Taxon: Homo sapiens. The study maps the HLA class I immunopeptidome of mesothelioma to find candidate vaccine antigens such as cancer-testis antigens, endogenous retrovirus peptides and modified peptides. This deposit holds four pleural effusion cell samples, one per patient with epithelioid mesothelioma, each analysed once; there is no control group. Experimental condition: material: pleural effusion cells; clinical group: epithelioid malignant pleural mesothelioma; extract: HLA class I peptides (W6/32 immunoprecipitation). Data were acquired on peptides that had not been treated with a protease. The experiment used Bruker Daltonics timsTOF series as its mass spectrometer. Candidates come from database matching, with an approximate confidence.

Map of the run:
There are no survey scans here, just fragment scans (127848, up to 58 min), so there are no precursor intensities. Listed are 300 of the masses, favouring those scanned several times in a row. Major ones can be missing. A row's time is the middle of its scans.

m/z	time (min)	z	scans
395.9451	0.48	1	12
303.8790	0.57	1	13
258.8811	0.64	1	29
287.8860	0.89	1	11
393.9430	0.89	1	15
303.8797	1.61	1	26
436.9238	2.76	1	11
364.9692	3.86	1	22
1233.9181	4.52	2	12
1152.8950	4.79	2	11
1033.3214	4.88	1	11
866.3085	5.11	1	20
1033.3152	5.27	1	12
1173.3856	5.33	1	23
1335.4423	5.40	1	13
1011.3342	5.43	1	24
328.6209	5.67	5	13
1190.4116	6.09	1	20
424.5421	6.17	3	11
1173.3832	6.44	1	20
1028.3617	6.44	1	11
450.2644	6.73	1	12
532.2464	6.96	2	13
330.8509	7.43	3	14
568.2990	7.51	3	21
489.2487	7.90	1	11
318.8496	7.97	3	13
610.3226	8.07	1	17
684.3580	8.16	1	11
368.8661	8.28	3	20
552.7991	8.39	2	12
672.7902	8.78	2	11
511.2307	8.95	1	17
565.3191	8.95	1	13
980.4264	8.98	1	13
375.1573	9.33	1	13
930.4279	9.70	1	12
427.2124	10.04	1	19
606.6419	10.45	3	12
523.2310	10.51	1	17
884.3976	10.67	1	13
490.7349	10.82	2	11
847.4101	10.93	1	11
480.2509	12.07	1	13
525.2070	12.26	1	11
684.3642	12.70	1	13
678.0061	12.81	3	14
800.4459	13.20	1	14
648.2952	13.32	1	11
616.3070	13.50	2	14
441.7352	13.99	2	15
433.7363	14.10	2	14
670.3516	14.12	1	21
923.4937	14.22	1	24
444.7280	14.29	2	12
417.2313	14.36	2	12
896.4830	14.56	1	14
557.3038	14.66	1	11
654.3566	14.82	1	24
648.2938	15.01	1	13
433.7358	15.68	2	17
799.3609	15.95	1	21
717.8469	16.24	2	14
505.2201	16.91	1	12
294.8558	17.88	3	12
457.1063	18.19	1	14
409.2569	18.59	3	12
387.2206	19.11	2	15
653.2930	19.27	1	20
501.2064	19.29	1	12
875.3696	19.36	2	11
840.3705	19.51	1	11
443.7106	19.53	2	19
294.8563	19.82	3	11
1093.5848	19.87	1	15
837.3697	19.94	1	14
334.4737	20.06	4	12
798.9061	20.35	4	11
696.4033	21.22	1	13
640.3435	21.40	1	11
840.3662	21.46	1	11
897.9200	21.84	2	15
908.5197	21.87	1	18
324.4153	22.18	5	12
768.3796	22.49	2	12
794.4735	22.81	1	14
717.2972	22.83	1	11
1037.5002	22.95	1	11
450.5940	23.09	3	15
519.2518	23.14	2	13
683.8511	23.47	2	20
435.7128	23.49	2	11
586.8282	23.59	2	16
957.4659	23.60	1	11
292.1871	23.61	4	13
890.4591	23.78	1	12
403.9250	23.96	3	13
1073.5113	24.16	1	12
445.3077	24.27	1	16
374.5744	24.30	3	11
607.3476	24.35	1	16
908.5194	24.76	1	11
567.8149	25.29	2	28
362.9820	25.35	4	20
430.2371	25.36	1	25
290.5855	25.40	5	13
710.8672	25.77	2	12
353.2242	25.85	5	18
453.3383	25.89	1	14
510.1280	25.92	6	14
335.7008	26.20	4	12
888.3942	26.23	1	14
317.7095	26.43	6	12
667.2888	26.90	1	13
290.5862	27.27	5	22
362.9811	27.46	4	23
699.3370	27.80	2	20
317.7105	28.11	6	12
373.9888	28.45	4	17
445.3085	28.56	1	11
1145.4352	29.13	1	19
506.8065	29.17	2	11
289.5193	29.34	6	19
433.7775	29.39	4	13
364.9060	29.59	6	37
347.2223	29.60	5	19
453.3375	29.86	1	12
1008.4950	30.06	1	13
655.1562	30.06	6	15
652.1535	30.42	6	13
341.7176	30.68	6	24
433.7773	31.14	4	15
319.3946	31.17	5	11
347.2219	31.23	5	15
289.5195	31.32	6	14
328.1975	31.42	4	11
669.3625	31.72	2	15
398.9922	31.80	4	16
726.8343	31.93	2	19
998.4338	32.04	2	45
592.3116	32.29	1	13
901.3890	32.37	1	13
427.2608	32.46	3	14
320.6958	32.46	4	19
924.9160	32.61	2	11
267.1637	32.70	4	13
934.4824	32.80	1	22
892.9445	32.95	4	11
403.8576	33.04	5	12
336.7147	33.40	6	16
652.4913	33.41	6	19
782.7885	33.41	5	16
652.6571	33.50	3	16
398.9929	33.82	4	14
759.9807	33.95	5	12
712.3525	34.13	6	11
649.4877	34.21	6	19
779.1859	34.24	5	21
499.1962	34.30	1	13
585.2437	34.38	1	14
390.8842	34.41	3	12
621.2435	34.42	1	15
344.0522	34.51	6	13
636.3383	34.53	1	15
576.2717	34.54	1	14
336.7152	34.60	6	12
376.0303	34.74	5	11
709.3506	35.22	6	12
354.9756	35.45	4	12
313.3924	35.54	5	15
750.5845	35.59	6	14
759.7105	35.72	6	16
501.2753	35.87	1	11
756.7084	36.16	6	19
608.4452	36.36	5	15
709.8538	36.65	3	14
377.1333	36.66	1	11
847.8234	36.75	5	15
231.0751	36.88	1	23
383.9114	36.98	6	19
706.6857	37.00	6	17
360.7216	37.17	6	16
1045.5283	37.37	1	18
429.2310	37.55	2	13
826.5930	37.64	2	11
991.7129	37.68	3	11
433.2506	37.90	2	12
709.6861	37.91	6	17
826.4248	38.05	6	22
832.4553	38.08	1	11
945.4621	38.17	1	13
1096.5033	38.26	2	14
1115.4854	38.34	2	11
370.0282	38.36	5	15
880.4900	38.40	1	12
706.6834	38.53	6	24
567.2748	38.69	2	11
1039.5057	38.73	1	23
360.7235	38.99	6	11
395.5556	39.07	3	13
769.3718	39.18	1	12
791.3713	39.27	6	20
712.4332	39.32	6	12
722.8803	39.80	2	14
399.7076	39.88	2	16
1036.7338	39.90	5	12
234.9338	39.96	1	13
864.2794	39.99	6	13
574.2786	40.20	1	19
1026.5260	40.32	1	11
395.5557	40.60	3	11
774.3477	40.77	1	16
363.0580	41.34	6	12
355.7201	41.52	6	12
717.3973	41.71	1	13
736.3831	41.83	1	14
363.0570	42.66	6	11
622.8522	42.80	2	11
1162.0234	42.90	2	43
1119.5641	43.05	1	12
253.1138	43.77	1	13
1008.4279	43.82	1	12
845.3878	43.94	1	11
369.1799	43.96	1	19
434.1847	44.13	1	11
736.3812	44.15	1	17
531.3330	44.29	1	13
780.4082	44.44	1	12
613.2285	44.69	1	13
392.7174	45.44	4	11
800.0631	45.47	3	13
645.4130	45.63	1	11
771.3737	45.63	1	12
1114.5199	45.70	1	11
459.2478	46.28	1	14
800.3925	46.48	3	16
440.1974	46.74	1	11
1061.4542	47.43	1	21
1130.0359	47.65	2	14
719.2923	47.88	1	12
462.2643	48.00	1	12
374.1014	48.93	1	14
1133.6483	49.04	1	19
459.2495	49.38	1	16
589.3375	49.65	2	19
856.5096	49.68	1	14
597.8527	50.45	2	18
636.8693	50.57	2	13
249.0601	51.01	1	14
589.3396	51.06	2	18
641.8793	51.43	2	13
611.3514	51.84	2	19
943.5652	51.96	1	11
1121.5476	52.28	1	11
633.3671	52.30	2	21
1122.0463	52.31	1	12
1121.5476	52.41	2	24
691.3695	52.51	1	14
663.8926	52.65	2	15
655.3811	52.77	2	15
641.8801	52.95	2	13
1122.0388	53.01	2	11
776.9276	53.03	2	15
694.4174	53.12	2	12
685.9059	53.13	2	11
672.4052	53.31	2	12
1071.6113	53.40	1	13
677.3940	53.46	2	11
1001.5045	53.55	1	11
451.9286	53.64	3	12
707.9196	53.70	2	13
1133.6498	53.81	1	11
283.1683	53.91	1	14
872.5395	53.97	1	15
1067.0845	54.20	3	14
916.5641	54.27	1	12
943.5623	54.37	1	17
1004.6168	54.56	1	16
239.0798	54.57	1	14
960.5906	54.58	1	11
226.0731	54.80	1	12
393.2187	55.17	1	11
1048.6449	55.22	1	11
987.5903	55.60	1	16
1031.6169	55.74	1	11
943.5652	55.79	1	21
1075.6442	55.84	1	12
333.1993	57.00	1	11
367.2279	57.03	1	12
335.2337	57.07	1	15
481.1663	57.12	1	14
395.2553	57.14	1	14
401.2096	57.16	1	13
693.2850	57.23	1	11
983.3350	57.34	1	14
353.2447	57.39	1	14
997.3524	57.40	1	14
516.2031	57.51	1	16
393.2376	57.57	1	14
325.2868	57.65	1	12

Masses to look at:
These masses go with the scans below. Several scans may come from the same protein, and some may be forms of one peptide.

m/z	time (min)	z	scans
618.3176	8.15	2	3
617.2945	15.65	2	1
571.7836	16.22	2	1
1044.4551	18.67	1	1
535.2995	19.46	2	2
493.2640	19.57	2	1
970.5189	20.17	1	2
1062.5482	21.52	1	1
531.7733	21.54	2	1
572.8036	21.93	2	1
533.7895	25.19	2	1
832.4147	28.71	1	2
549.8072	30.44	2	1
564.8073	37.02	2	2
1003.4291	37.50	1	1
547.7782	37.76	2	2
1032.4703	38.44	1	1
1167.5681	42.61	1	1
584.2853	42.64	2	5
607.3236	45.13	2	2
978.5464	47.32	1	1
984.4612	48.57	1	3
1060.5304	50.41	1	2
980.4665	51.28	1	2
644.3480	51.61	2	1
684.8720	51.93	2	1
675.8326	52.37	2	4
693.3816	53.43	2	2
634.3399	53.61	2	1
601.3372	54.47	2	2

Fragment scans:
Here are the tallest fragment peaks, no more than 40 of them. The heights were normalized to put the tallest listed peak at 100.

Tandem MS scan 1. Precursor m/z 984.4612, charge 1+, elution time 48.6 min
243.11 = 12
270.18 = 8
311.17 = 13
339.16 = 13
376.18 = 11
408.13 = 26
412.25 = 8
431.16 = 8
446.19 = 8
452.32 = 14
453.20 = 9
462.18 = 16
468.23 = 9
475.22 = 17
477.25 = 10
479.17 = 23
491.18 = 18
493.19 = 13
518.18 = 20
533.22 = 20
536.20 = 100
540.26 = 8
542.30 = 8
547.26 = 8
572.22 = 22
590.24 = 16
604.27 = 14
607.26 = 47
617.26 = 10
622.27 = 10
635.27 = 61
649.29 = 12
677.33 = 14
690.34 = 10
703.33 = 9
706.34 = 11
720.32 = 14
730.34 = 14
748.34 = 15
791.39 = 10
Proposed sequence: DYEAGVLAF
Confidence in the match: high
Other possibilities: n/a
From: Tripartite motif-containing protein 14 (TRIM14, Q14142)
Identified fragments: b3 408.13; b4 479.17; b5 536.20; b6 635.27; b7 748.34; b5-H2O 518.18; b6-H2O 617.26; b7-H2O 730.34; a6 607.26; int. GVL 270.18

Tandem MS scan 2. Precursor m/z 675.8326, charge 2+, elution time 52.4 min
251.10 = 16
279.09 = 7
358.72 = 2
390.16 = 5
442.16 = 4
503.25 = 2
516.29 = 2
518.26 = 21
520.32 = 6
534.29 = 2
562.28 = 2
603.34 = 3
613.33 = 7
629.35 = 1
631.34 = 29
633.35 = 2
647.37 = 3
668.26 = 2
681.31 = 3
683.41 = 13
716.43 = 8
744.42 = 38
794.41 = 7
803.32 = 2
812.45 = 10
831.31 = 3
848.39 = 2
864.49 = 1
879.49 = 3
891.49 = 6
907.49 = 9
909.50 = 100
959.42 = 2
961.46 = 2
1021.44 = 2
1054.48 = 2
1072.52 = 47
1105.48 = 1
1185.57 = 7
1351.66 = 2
Proposed sequence: DYYPEYKLLF
Confidence in the match: high
Other possibilities: n/a
From: V-type proton ATPase subunit d 1 (ATP6V0D1, P61421)
Identified fragments: y5 683.41; y6 812.45; y7 909.50; b2 279.09; b3 442.16; b5 668.26; b6 831.31; b7 959.42; b9 1185.57; y7-H2O 891.49; b8-H2O 1054.48; a2 251.10; a6 803.32; int. YPE 390.16; int. PEYK 518.26; int. EYKL 534.29; int. PEYKL 631.34; int. PEYKLL 744.42

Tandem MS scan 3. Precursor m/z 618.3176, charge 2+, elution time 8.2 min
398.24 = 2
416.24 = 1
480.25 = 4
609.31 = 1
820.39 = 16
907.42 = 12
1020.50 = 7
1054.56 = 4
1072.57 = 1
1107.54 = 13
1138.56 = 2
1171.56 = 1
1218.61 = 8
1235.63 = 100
Proposed sequence: KSLSPQDRAAY
Confidence in the match: high
Other possibilities: n/a
From: Nucleolar transcription factor 1 (UBTF, P17480)
Identified fragments: y4 480.25; y7 820.39; y8 907.42; y9 1020.50; y10 1107.54; b10 1054.56; b4-H2O 398.24; prec-H2O^2+ 609.31; prec 1235.63

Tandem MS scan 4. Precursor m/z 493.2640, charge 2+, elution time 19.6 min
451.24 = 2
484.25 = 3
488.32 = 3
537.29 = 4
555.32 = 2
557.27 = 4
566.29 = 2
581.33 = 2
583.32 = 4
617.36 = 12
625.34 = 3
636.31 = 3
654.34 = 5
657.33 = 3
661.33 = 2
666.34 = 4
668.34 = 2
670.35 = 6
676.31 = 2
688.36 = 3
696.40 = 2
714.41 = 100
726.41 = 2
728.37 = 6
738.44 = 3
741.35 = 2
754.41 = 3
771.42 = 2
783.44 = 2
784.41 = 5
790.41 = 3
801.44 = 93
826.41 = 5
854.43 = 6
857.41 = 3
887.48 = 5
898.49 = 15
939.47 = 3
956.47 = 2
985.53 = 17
Proposed sequence: SPSPERSLL
Confidence in the match: high
Other possibilities: n/a
From: Tripartite motif-containing protein 14 (TRIM14, Q14142)
Identified fragments: y4 488.32; y5 617.36; y6 714.41; y7 801.44; y8 898.49; b7 741.35; b8 854.43; y6-H2O 696.40; y7-NH3 784.41; b6-H2O 636.31; prec 985.53; int. PERSL 583.32

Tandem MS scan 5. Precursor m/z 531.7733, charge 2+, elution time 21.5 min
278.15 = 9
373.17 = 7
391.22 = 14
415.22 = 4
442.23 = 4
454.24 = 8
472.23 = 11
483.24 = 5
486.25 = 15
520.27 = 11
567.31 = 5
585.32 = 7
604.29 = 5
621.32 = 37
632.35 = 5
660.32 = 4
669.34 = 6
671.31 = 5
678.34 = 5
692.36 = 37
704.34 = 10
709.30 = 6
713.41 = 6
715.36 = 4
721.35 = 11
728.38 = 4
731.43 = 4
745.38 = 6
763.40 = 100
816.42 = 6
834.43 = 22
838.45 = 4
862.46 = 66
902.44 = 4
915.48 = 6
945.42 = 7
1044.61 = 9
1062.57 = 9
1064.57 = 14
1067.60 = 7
Proposed sequence: AEVAATEIKM
Confidence in the match: high
Other possibilities: n/a
From: Heterogeneous nuclear ribonucleoprotein M (HNRNPM, P52272)
Identified fragments: y2 278.15; y4 520.27; y5 621.32; y6 692.36; y7 763.40; y8 862.46; b5 442.23; y5-NH3 604.29; y7-H2O 745.38; int. AATE 373.17; int. ATEI 415.22

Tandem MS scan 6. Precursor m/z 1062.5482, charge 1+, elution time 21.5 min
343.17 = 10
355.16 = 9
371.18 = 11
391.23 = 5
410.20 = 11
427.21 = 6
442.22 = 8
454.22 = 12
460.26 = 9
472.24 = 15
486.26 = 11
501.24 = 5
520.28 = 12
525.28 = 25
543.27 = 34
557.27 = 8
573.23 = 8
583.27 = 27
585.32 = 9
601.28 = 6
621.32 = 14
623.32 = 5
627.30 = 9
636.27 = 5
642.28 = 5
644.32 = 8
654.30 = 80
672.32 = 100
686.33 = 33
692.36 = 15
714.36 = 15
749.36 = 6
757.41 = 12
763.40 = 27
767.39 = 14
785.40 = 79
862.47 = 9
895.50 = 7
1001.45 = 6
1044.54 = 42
Same neutral mass as scan 5, in a different charge state and at about the same time. Recurring here: that scan's b5, y4, y5, y6, y7 and y8.
Proposed sequence: AEVAATEIKM
Confidence in the match: high
Other possibilities: n/a
From: Heterogeneous nuclear ribonucleoprotein M (HNRNPM, P52272)
Identified fragments: y3 391.23; y4 520.28; y5 621.32; y6 692.36; y7 763.40; y8 862.47; b4 371.18; b5 442.22; b6 543.27; b7 672.32; b8 785.40; b6-H2O 525.28; b7-H2O 654.30; b8-H2O 767.39; b9-H2O 895.50; a7 644.32; a8 757.41; prec-H2O 1044.54

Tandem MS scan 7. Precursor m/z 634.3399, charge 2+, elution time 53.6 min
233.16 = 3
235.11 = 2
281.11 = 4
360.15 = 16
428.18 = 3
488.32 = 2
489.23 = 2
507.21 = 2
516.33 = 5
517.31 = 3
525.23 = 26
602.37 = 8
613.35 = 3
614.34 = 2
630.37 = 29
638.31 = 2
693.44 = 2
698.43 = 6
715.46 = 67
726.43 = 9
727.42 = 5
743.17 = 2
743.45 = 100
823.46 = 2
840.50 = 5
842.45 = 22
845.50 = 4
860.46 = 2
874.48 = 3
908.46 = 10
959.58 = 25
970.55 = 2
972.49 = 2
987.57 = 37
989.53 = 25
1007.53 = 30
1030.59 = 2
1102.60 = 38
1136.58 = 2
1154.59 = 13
Proposed sequence: IFVRNLPFDF
Confidence in the match: high
Other possibilities: n/a
From: Heterogeneous nuclear ribonucleoprotein M (HNRNPM, P52272)
Identified fragments: y2 281.11; y3 428.18; y4 525.23; y5 638.31; y7 908.46; y8 1007.53; y9 1154.59; b4 516.33; b5 630.37; b6 743.45; b7 840.50; b8 987.57; b9 1102.60; y8-H2O 989.53; y9-H2O 1136.58; b5-NH3 613.35; b6-NH3 726.43; b8-NH3 970.55; a2 233.16; a5 602.37; a6 715.46; a8 959.58; int. PFD 360.15; b6-NH3 M+1 727.42

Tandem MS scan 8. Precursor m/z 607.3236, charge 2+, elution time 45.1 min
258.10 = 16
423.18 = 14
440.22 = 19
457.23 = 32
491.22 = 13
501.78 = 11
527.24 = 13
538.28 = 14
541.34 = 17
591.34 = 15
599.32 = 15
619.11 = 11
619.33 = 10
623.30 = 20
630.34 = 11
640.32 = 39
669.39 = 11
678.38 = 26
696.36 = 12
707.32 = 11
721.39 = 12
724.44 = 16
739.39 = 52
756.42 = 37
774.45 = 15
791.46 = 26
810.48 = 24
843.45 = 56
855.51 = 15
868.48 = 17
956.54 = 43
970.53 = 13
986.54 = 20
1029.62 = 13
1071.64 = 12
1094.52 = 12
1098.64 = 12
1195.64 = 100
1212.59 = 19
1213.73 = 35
Proposed sequence: QEISSLVKYF
Confidence in the match: high
Other possibilities: n/a
From: Serine-protein kinase ATM (ATM, Q13315)
Identified fragments: y3 457.23; y5 669.39; y6 756.42; y7 843.45; y8 956.54; b2 258.10; b4-H2O 440.22; b5-H2O 527.24; b6-H2O 640.32; b7-H2O 739.39; b8-NH3 868.48

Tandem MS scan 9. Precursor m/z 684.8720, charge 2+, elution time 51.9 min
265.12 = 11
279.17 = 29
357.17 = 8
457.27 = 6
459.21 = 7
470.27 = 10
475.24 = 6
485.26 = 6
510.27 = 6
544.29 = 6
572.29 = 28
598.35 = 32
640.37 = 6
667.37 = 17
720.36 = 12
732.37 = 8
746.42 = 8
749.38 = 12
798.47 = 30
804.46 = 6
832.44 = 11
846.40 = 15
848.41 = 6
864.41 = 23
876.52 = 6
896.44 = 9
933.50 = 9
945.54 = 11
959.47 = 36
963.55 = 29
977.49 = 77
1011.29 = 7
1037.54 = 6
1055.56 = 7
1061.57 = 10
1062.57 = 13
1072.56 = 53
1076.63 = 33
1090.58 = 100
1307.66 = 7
Proposed sequence: EYLSKQDLLFL
Confidence in the match: high
Other possibilities: n/a
From: Serine-protein kinase ATM (ATM, Q13315)
Identified fragments: y2 279.17; y7 876.52; y8 963.55; y9 1076.63; b6 749.38; b7 864.41; b8 977.49; b9 1090.58; y8-H2O 945.54; b7-H2O 846.40; b8-H2O 959.47; b9-H2O 1072.56; a2 265.12; a9 1062.57; int. LSKQ 457.27; int. SKQD 459.21

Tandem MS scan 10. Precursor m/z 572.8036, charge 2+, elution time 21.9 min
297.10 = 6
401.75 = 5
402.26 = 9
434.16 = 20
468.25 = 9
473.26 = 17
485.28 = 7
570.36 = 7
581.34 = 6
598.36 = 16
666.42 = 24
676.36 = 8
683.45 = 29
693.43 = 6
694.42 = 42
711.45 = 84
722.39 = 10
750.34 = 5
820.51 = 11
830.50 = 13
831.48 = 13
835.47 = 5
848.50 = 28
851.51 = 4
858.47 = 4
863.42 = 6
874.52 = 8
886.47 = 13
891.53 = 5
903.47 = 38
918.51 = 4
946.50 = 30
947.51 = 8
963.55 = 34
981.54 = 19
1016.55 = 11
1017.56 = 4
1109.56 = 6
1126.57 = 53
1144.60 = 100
Proposed sequence: QLSRLLHDY
Confidence in the match: high
Other possibilities: n/a
From: TBC1 domain family member 1 (TBC1D1, Q86TI0) (or a close relative)
Identified fragments: y2 297.10; y3 434.16; y7 903.47; y8 1016.55; b4 485.28; b5 598.36; b6 711.45; b7 848.50; b8 963.55; b4-NH3 468.25; b5-NH3 581.34; b6-H2O 693.43; b6-NH3 694.42; b7-H2O 830.50; b7-NH3 831.48; b8-NH3 946.50; b8-H2O^2+ 473.26; a5 570.36; a6 683.45; a7 820.51; prec 1144.60; b8-NH3 M+1 947.51; y8 M+1 1017.56

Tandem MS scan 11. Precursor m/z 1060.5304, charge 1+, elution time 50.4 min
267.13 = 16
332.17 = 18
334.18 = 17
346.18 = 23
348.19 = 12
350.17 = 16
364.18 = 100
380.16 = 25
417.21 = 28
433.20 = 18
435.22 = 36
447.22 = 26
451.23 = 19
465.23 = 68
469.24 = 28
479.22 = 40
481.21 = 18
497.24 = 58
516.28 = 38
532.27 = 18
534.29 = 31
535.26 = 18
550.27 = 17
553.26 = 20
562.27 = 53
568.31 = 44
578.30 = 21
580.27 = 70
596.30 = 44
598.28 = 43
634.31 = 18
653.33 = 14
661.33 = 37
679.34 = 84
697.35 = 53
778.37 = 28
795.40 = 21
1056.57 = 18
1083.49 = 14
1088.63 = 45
Proposed sequence: VYSFVTPTF
Confidence in the match: high
Other possibilities: n/a
From: Plexin-A3 (PLXNA3, P51805)
Identified fragments: y2 267.13; y3 364.18; y4 465.23; b3 350.17; b4 497.24; b5 596.30; b6 697.35; y4-H2O 447.22; b4-H2O 479.22; b5-H2O 578.30; b6-H2O 679.34; a4 469.24; a5 568.31; int. SFV 334.18; int. FVT 348.19; int. SFVT 435.22

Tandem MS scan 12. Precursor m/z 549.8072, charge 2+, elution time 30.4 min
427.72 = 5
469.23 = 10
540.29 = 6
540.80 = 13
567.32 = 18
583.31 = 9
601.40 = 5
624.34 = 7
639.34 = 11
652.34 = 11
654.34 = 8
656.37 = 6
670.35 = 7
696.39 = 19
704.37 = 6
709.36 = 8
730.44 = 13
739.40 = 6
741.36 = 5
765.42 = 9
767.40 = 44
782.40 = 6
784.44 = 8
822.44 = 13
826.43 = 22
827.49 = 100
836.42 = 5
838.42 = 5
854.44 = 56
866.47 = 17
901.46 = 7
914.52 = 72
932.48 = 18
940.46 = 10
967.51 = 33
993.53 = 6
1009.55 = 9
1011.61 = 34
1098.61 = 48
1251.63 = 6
Compared with scan 4, this peptide measures about 113.09 Da heavier. The peaks in common include that scan's b7 and b8. Moved by the same mass: scan 4's y4 to 601.40 (y5 here), y5 to 730.44 (y6 here), y6 to 827.49 (y7 here), y7 to 914.52 (y8 here).
Proposed sequence: SPSPERSLLL
Confidence in the match: high
Other possibilities: n/a
From: Tripartite motif-containing protein 14 (TRIM14, Q14142)
Identified fragments: y5 601.40; y6 730.44; y7 827.49; y8 914.52; y9 1011.61; b6 654.34; b7 741.36; b8 854.44; b8^2+ 427.72; b9 967.51; b8-H2O 836.42; a8 826.43; prec-H2O^2+ 540.80; prec 1098.61; int. PERSL 583.31; int. PERSLL 696.39

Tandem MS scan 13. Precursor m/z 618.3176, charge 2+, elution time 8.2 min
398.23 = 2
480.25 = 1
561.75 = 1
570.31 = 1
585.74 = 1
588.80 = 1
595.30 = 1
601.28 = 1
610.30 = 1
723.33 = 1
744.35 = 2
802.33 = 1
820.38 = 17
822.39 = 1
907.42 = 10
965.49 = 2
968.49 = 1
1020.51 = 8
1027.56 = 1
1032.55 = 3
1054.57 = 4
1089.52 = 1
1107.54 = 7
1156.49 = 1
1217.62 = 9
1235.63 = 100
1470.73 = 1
The same precursor as scan 3 and at about the same time. The peaks in common include scan 3's b10, y4, y7, y8, y9 and y10.
Proposed sequence: KSLSPQDRAAY
Confidence in the match: high
Other possibilities: n/a
From: Nucleolar transcription factor 1 (UBTF, P17480)
Identified fragments: y4 480.25; y5 595.30; y6 723.33; y7 820.38; y8 907.42; y9 1020.51; y10 1107.54; b10 1054.57; y10-H2O 1089.52; b4-H2O 398.23; b9-H2O 965.49; prec 1235.63

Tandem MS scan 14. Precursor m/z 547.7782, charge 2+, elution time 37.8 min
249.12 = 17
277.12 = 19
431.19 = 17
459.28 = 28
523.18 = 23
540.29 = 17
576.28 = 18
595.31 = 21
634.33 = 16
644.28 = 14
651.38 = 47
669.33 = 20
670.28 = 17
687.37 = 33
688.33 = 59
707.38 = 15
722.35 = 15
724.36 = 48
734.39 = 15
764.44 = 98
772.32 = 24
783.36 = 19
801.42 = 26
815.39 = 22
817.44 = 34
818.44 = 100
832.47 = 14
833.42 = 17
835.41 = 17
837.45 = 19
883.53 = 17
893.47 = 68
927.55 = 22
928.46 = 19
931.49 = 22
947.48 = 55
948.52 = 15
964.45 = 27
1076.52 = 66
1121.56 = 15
Proposed sequence: FEMDIAKQL
Confidence in the match: high
Other possibilities: n/a
From: TBC1 domain family member 1 (TBC1D1, Q86TI0)
Identified fragments: y4 459.28; y7 818.44; y8 947.48; b2 277.12; b4 523.18; b7 835.41; y7-NH3 801.42; a2 249.12; int. MDIA 431.19

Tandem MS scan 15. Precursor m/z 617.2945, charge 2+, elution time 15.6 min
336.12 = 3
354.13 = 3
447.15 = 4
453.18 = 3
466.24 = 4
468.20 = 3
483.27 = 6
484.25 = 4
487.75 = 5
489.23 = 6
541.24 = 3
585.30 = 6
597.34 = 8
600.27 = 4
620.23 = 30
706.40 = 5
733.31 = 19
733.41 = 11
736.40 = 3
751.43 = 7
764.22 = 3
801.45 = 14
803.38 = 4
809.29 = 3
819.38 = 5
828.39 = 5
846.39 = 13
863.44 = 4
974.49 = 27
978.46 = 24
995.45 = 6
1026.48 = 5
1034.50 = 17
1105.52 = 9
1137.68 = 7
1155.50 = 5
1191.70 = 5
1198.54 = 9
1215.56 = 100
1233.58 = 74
Proposed sequence: QMKIIHEDGY
Confidence in the match: high
Other possibilities: n/a
From: Guanine nucleotide-binding protein G(i) subunit alpha-2 (GNAI2, P04899) (or a close relative)
Identified fragments: y3 354.13; y5 620.23; y6 733.31; y7 846.39; y8 974.49; y8^2+ 487.75; y9 1105.52; b6 751.43; y3-H2O 336.12; y7-H2O 828.39; b4-H2O 483.27; b4-NH3 484.25; b5-NH3 597.34; b6-H2O 733.41; b7-NH3 863.44; b8-NH3 978.46; b9-H2O 1034.50; prec 1233.58

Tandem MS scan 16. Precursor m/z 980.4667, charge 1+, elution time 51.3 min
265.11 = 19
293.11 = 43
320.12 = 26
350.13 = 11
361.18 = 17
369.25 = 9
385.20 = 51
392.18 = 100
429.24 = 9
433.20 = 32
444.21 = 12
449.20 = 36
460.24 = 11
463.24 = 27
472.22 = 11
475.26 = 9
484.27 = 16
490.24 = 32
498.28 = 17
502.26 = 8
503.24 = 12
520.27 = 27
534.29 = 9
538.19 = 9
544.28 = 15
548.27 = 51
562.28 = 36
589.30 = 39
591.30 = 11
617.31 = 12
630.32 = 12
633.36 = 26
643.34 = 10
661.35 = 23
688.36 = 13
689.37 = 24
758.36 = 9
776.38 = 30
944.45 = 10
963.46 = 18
Proposed sequence: YEVVGLDW
Confidence in the match: high
Other possibilities: n/a
From: Uroporphyrinogen decarboxylase (UROD, P06132)
Identified fragments: y2 320.12; y3 433.20; y4 490.24; y5 589.30; y6 688.36; b2 293.11; b3 392.18; b5 548.27; b6 661.35; b7 776.38; y4-H2O 472.22; b6-H2O 643.34; b7-H2O 758.36; a2 265.11; a5 520.27; a6 633.36; prec-NH3 963.46; int. VVGL 369.25; int. EVVG 385.20

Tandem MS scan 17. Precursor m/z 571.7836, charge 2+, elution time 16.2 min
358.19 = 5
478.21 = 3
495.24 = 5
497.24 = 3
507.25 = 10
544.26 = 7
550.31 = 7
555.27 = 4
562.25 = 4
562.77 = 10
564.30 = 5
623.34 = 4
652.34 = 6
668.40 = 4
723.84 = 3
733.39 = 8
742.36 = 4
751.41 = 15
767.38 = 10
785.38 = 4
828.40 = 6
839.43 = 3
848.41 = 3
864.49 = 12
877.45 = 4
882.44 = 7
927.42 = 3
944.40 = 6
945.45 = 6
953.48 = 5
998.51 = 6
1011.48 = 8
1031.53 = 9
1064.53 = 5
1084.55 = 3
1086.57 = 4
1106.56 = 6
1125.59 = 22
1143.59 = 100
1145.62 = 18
Proposed sequence: DYIQKHPEL
Confidence in the match: fairly high
Other possibilities: n/a
From: Nucleolar transcription factor 1 (UBTF, P17480)
Identified fragments: y3 358.19; y4 495.24; y5 623.34; y6 751.41; y7 864.49; b6 785.38; b7 882.44; b8 1011.48; y6-H2O 733.39; b6-H2O 767.38; b8-H2O^2+ 497.24; prec-H2O^2+ 562.77

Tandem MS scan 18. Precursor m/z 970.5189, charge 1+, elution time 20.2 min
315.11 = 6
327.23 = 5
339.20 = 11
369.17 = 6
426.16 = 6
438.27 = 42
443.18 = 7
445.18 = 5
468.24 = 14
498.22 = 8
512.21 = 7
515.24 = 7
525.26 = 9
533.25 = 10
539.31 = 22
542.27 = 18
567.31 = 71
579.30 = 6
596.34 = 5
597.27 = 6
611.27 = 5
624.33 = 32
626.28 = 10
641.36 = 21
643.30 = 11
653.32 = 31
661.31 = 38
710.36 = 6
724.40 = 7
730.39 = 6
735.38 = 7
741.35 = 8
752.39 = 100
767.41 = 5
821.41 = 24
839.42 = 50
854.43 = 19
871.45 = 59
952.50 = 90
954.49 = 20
Proposed sequence: VPIQEGQSL
Confidence in the match: high
Other possibilities: n/a
From: Sialic acid-binding Ig-like lectin 14 (SIGLEC14, Q08ET2)
Identified fragments: y5 533.25; y6 661.31; y8 871.45; b4 438.27; b5 567.31; b6 624.33; b7 752.39; b8 839.42; y5-H2O 515.24; y6-H2O 643.30; b8-H2O 821.41; a5 539.31; a6 596.34; a7 724.40; prec-H2O 952.50; int. PIQ 339.20; int. QEGQ 443.18; int. PIQE 468.24; int. PIQEG 525.26; int. PIQEGQ 653.32

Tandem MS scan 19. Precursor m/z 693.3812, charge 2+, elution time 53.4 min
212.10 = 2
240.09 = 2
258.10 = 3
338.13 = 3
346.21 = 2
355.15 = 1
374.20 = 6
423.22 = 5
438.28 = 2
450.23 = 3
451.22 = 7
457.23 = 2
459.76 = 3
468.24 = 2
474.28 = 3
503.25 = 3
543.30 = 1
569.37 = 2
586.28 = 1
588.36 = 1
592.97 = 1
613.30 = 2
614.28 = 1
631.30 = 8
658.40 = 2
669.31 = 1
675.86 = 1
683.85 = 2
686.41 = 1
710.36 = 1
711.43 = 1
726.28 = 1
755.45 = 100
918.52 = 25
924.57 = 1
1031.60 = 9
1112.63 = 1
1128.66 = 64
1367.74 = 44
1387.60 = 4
Proposed sequence: QEPLYPALRLW
Confidence in the match: high
Other possibilities: n/a
From: Tripartite motif-containing protein 14 (TRIM14, Q14142)
Identified fragments: y3 474.28; y5 658.40; y6 755.45; y7 918.52; y7^2+ 459.76; y8 1031.60; y9 1128.66; b2 258.10; b3 355.15; b4 468.24; b5 631.30; b2-H2O 240.09; b3-NH3 338.13; b4-H2O 450.23; b4-NH3 451.22; b5-H2O 613.30; b5-NH3 614.28; b6-H2O 710.36; int. PLY 374.20; int. PALR 438.28; int. EPLY 503.25

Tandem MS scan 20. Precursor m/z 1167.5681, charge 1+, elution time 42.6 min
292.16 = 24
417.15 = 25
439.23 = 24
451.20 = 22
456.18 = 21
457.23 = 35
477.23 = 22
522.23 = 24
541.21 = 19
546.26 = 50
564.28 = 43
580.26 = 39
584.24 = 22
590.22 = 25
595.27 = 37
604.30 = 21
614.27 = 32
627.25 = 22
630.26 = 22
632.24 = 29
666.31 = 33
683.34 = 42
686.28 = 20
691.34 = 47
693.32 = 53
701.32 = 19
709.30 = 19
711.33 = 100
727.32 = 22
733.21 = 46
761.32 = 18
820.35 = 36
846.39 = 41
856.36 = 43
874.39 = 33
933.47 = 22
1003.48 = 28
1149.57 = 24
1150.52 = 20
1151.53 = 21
Proposed sequence: AYLESFYKF
Confidence in the match: high
Other possibilities: n/a
From: V-type proton ATPase subunit d 1 (ATP6V0D1, P61421)
Identified fragments: y3 457.23; y4 604.30; y5 691.34; y7 933.47; b4 477.23; b6 711.33; b7 874.39; y3-H2O 439.23; b5-H2O 546.26; b6-H2O 693.32; a6 683.34; a7 846.39; prec-H2O 1149.57; prec-NH3 1150.52; int. YK 292.16; prec-NH3 M+1 1151.53

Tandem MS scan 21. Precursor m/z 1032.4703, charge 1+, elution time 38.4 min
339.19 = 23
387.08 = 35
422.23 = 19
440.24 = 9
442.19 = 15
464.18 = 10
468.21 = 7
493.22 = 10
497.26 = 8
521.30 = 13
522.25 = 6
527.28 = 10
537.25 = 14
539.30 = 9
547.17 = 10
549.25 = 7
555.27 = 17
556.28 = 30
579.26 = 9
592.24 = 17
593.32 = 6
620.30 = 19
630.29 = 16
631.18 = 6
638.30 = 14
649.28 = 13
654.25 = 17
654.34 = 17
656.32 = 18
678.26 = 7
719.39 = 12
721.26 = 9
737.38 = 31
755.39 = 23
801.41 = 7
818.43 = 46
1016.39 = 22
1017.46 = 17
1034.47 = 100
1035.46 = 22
Proposed sequence: [-17.0265]-QPQSGQKNY
Confidence in the match: low
Other possibilities: PGTKGWAGDSG (very low)
From: Plexin-A3 (PLXNA3, P51805), if the peptide is right
Identified fragments for the leading candidate: b7 737.38; b5-NH3 464.18; b6-NH3 592.24

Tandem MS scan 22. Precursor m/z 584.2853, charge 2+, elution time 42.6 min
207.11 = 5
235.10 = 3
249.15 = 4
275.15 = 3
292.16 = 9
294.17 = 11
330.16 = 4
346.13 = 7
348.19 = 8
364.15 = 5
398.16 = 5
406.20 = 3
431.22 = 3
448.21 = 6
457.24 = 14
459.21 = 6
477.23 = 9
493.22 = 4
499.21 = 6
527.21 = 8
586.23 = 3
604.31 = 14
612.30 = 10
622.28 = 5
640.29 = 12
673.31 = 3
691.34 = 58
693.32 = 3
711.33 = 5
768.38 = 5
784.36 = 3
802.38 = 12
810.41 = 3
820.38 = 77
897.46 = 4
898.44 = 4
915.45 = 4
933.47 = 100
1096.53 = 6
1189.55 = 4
The same neutral mass as scan 20, in a different charge state and at about the same time. The peaks in common include that scan's b4, b6, y3, y4, y5 and y7.
Proposed sequence: AYLESFYKF
Confidence in the match: high
Other possibilities: n/a
From: V-type proton ATPase subunit d 1 (ATP6V0D1, P61421)
Identified fragments: y2 294.17; y3 457.24; y4 604.31; y5 691.34; y6 820.38; y7 933.47; y8 1096.53; b2 235.10; b3 348.19; b4 477.23; b6 711.33; y5-H2O 673.31; y6-H2O 802.38; y7-H2O 915.45; b4-H2O 459.21; b6-H2O 693.32; b8-NH3^2+ 493.22; a2 207.11; int. YK 292.16; int. LES 330.16; int. ESF-H2O 346.13; int. ESF 364.15; int. SFY 398.16; int. YLE 406.20; int. ESFY 527.21

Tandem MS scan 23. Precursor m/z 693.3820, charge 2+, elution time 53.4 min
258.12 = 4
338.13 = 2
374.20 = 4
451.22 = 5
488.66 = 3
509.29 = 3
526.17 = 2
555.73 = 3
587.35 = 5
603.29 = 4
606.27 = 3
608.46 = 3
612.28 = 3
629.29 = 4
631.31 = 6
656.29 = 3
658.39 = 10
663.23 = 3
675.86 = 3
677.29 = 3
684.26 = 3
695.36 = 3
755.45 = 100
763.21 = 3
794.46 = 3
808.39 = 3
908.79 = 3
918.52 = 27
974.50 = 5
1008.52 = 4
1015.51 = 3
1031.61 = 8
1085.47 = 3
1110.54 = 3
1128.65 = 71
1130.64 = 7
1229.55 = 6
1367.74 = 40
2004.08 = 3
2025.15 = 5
Same precursor as scan 19 and at about the same time. Shared peaks include scan 19's b5, y5, y6, y7, y8 and y9.
Proposed sequence: QEPLYPALRLW
Confidence in the match: high
Other possibilities: n/a
From: Tripartite motif-containing protein 14 (TRIM14, Q14142)
Identified fragments: y4 587.35; y5 658.39; y6 755.45; y7 918.52; y8 1031.61; y9 1128.65; b2 258.12; b5 631.31; b3-NH3 338.13; b4-NH3 451.22

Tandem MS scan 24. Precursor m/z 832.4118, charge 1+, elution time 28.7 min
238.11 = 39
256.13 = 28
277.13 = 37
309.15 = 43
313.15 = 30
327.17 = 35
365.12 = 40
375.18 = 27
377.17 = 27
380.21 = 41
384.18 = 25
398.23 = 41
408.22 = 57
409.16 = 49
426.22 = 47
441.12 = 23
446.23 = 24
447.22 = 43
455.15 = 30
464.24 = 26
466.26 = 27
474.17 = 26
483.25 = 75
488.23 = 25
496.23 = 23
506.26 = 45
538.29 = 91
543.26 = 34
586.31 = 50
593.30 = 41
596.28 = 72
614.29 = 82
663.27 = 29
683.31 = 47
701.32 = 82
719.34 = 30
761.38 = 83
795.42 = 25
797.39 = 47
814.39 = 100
Proposed sequence: APASVGMSL
Confidence in the match: high
Other possibilities: n/a
From: Putative homeobox protein Meis3-like 1 (MEIS3P1, A6NDR6)
Identified fragments: y5 506.26; y6 593.30; y8 761.38; b5 426.22; b6 483.25; b7 614.29; b8 701.32; b4-H2O 309.15; b5-H2O 408.22; b7-H2O 596.28; b8-H2O 683.31; a5 398.23; prec-H2O 814.39; int. PAS-H2O 238.11; int. PAS 256.13; int. PASVGM 543.26

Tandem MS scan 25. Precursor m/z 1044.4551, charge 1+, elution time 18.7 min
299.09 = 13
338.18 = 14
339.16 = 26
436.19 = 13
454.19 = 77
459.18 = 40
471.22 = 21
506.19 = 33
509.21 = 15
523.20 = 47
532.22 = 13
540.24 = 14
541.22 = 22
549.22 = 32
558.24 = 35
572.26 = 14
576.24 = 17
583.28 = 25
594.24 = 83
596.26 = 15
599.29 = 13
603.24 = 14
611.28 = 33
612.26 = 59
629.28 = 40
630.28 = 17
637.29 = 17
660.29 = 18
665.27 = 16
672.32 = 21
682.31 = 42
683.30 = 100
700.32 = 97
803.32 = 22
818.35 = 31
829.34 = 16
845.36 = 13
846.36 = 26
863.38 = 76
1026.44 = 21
Proposed sequence: QLNDSAAYY
Confidence in the match: high
Other possibilities: n/a
From: Guanine nucleotide-binding protein G(i) subunit alpha-2 (GNAI2, P04899) (or a close relative)
Identified fragments: y7 803.32; b4 471.22; b5 558.24; b6 629.28; b7 700.32; b8 863.38; b4-NH3 454.19; b5-H2O 540.24; b5-NH3 541.22; b6-H2O 611.28; b6-NH3 612.26; b7-H2O 682.31; b7-NH3 683.30; b8-NH3 846.36; a7 672.32; prec-H2O 1026.44; b6 M+1 630.28

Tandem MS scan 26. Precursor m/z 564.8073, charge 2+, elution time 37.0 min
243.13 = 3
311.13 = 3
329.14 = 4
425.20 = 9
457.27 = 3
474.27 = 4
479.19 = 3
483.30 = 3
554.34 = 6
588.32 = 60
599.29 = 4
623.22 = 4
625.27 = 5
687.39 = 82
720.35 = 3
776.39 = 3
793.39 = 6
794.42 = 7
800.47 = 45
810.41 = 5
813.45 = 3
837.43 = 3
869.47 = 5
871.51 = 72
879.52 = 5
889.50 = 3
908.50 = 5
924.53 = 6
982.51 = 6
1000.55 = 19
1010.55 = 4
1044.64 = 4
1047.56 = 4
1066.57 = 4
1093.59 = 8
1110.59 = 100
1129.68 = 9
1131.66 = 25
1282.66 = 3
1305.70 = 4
Proposed sequence: QEALVNRLW
Confidence in the match: high
Other possibilities: n/a
From: Coiled-coil domain-containing protein 6 (CCDC6, Q16204)
Identified fragments: y4 588.32; y5 687.39; y6 800.47; y7 871.51; y8 1000.55; b3 329.14; b8 924.53; b3-H2O 311.13; b4-NH3 425.20; b7-NH3 794.42; int. LVNR 483.30

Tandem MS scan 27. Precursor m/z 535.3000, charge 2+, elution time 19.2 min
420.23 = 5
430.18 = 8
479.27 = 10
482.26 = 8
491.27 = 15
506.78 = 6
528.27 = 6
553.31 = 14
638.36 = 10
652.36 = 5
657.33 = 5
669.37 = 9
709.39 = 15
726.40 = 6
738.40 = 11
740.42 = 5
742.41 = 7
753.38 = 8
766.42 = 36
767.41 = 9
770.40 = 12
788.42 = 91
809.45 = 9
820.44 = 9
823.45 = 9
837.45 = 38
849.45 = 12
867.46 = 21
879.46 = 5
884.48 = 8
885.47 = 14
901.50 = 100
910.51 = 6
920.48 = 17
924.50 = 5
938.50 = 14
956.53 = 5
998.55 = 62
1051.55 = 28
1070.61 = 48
Proposed sequence: APIDRVGQTI
Confidence in the match: high
Other possibilities: n/a
From: Heterogeneous nuclear ribonucleoprotein M (HNRNPM, P52272)
Identified fragments: y7 788.42; y8 901.50; y9 998.55; b5 553.31; b7 709.39; b8 837.45; b9 938.50; y8-NH3 884.48; y9-NH3^2+ 491.27; b9-H2O 920.48; a8 809.45; a9 910.51; int. PIDRVG 638.36

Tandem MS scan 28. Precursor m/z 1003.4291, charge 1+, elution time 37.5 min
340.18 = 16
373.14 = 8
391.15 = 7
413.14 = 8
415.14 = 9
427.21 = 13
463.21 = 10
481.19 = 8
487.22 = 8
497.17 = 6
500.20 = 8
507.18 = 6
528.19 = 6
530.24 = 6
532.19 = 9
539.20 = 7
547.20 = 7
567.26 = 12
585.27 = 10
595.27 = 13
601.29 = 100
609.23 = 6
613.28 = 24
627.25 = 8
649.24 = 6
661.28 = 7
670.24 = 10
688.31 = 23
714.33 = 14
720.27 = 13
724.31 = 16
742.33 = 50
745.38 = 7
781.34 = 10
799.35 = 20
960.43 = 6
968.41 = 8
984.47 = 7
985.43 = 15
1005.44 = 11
Proposed sequence: GEESPLEGW
Confidence in the match: high
Other possibilities: n/a
From: tRNA-dihydrouridine(20) synthase [NAD(P)+]-like (DUS2, Q9NX74)
Identified fragments: y3 391.15; y5 601.29; y6 688.31; b5 500.20; b6 613.28; b7 742.33; b8 799.35; b6-H2O 595.27; b7-H2O 724.31; b8-H2O 781.34; a7 714.33; prec-H2O 985.43; int. PLE 340.18

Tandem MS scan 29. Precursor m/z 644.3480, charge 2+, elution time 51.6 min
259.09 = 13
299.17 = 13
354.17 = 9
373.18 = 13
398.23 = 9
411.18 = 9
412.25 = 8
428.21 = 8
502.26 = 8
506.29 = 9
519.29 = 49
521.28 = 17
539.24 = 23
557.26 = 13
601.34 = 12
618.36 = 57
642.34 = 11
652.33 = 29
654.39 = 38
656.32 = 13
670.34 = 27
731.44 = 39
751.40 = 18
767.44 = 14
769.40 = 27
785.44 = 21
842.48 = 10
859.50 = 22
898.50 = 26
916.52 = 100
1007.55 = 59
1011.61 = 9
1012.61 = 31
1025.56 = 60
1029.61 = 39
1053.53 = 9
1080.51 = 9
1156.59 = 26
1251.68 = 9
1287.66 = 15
Proposed sequence: EEIGQLVKQML
Confidence in the match: high
Other possibilities: n/a
From: Uroporphyrinogen decarboxylase (UROD, P06132)
Identified fragments: y4 519.29; y5 618.36; y6 731.44; y7 859.50; y8 916.52; y9 1029.61; b2 259.09; b5 557.26; b6 670.34; b7 769.40; b9 1025.56; b10 1156.59; y3-H2O 373.18; y4-NH3 502.26; y5-NH3 601.34; y7-NH3 842.48; b4-H2O 411.18; b5-H2O 539.24; b6-H2O 652.33; b7-H2O 751.40; b9-H2O 1007.55; a6 642.34; int. IGQ 299.17; int. IGQL 412.25; int. EIGQ 428.21

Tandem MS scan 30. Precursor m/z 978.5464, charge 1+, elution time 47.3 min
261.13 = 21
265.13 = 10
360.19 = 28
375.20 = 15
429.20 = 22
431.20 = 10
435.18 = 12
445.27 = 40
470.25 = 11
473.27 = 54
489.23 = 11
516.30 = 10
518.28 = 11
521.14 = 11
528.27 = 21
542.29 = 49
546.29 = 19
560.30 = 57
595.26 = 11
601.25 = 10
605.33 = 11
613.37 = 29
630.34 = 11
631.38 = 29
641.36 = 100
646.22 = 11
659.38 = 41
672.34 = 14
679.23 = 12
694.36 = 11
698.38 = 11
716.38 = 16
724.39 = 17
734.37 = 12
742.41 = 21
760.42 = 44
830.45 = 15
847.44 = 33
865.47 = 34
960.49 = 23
Proposed sequence: LPYVSVTSL
Confidence in the match: high
Other possibilities: n/a
From: Sorting nexin-17 (SNX17, Q15036)
Identified fragments: y6 605.33; y8 865.47; b4 473.27; b5 560.30; b6 659.38; b7 760.42; b8 847.44; b5-H2O 542.29; b6-H2O 641.36; b7-H2O 742.41; a4 445.27; a6 631.38; prec-H2O 960.49; int. PYV 360.19; int. PYVSV 546.29

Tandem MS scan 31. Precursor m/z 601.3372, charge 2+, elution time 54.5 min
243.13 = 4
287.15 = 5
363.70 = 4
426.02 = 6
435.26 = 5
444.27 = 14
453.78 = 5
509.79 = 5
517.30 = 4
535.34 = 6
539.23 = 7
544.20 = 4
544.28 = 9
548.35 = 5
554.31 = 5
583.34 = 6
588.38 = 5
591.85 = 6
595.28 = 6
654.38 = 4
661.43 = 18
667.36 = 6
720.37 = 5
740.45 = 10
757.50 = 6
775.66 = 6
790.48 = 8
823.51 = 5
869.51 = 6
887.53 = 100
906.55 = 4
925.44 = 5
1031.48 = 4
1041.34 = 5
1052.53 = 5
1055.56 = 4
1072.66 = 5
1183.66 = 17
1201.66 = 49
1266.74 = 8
Proposed sequence: QWPELLLRF
Confidence in the match: high
Other possibilities: n/a
From: FERM domain-containing protein 8 (FRMD8, Q9BZ67) (or a close relative)
Identified fragments: y3 435.26; y4 548.35; y5 661.43; y6 790.48; y7 887.53; y7^2+ 444.27; y7-H2O 869.51; b8-H2O^2+ 509.79; a2 287.15; prec 1201.66; int. EL 243.13

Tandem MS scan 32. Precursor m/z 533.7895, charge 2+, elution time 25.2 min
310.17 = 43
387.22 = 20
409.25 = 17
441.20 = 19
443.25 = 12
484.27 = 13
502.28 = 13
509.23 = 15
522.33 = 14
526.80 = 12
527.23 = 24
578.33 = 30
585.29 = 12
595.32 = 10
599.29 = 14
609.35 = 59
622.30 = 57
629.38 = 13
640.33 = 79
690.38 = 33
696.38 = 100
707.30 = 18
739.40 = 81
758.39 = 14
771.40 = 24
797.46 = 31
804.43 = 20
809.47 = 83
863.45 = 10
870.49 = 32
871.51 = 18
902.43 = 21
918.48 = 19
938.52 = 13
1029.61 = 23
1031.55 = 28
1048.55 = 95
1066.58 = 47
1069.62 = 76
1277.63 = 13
Against scan 8, the neutral mass is about 147.07 Da lighter. Moved by the same mass: that scan's y3 to 310.17 (y2 here), y5 to 522.33 (y4 here), y6 to 609.35 (y5 here), y7 to 696.38 (y6 here), y8 to 809.47 (y7 here).
Proposed sequence: QEISSLVKY
Confidence in the match: high
Other possibilities: n/a
From: Serine-protein kinase ATM (ATM, Q13315)
Identified fragments: y2 310.17; y3 409.25; y4 522.33; y5 609.35; y6 696.38; y7 809.47; y8 938.52; b8^2+ 443.25; b4-NH3 441.20; b5-H2O 527.23; b6-H2O 640.33; b7-H2O 739.40; prec 1066.58; int. SSLV 387.22

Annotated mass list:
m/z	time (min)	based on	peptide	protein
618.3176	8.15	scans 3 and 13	KSLSPQDRAAY	UBTF
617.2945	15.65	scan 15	QMKIIHEDGY	GNAI2 (or a close relative)
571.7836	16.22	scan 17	DYIQKHPEL	UBTF
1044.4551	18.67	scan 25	QLNDSAAYY	GNAI2 (or a close relative)
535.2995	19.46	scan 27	APIDRVGQTI	HNRNPM
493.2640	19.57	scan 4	SPSPERSLL	TRIM14
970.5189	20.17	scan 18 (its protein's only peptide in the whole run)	VPIQEGQSL	SIGLEC14 (rests on one peptide)
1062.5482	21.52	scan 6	AEVAATEIKM	HNRNPM
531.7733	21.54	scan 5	AEVAATEIKM	HNRNPM
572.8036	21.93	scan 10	QLSRLLHDY	TBC1D1 (or a close relative)
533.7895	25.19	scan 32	QEISSLVKY	ATM
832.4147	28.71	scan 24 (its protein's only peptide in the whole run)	APASVGMSL	MEIS3P1 (rests on one peptide)
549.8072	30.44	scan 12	SPSPERSLLL	TRIM14
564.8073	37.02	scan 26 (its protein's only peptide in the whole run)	QEALVNRLW	CCDC6 (rests on one peptide)
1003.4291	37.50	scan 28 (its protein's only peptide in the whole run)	GEESPLEGW	DUS2 (rests on one peptide)
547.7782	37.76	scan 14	FEMDIAKQL	TBC1D1
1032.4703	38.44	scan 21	[-17.0265]-QPQSGQKNY (uncertain)	PLXNA3, if the peptide is right
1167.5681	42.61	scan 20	AYLESFYKF	ATP6V0D1
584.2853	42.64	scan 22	AYLESFYKF	ATP6V0D1
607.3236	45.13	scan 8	QEISSLVKYF	ATM
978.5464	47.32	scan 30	LPYVSVTSL	SNX17
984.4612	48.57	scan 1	DYEAGVLAF	TRIM14
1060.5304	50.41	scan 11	VYSFVTPTF	PLXNA3
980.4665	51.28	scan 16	YEVVGLDW	UROD
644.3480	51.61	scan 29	EEIGQLVKQML	UROD
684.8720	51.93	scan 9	EYLSKQDLLFL	ATM
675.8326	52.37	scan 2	DYYPEYKLLF	ATP6V0D1
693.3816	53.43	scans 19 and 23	QEPLYPALRLW	TRIM14
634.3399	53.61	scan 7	IFVRNLPFDF	HNRNPM
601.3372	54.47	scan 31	QWPELLLRF	FRMD8 (or a close relative)

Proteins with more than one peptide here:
- Scans 1, 4, 12, 19 and 23: 4 peptides of Tripartite motif-containing protein 14 (TRIM14, Q14142). These scans cover residues 254-263, 396-404 and 422-432 of its 442 residues.
- Scans 2, 20 and 22: 2 peptides of V-type proton ATPase subunit d 1 (ATP6V0D1, P61421). These scans cover residues 188-196 and 269-278 of its 351 residues.
- Scans 3, 13 and 17: 2 peptides of Nucleolar transcription factor 1 (UBTF, P17480). These scans cover residues 262-270 and 635-645 of its 764 residues.
- Scans 5, 6, 7 and 27: 3 peptides of Heterogeneous nuclear ribonucleoprotein M (HNRNPM, P52272). These scans cover residues 9-18, 499-508 and 655-664 of its 730 residues.
- Scans 8, 9 and 32: 3 peptides of Serine-protein kinase ATM (ATM, Q13315). These scans cover residues 95-104 and 888-898 of its 3056 residues.
- Scans 10 and 14: 2 peptides of TBC1 domain family member 1 (TBC1D1, Q86TI0). These scans cover residues 939-947 and 1046-1054 of its 1168 residues. 1 of the peptides could also come from a close relative.
- Scans 15 and 25: 2 peptides of Guanine nucleotide-binding protein G(i) subunit alpha-2 (GNAI2, P04899). These scans cover residues 52-61 and 148-156 of its 355 residues. Each could also come from a close relative.
- Scans 16 and 29: 2 peptides of Uroporphyrinogen decarboxylase (UROD, P06132). These scans cover residues 277-284 and 315-325 of its 367 residues.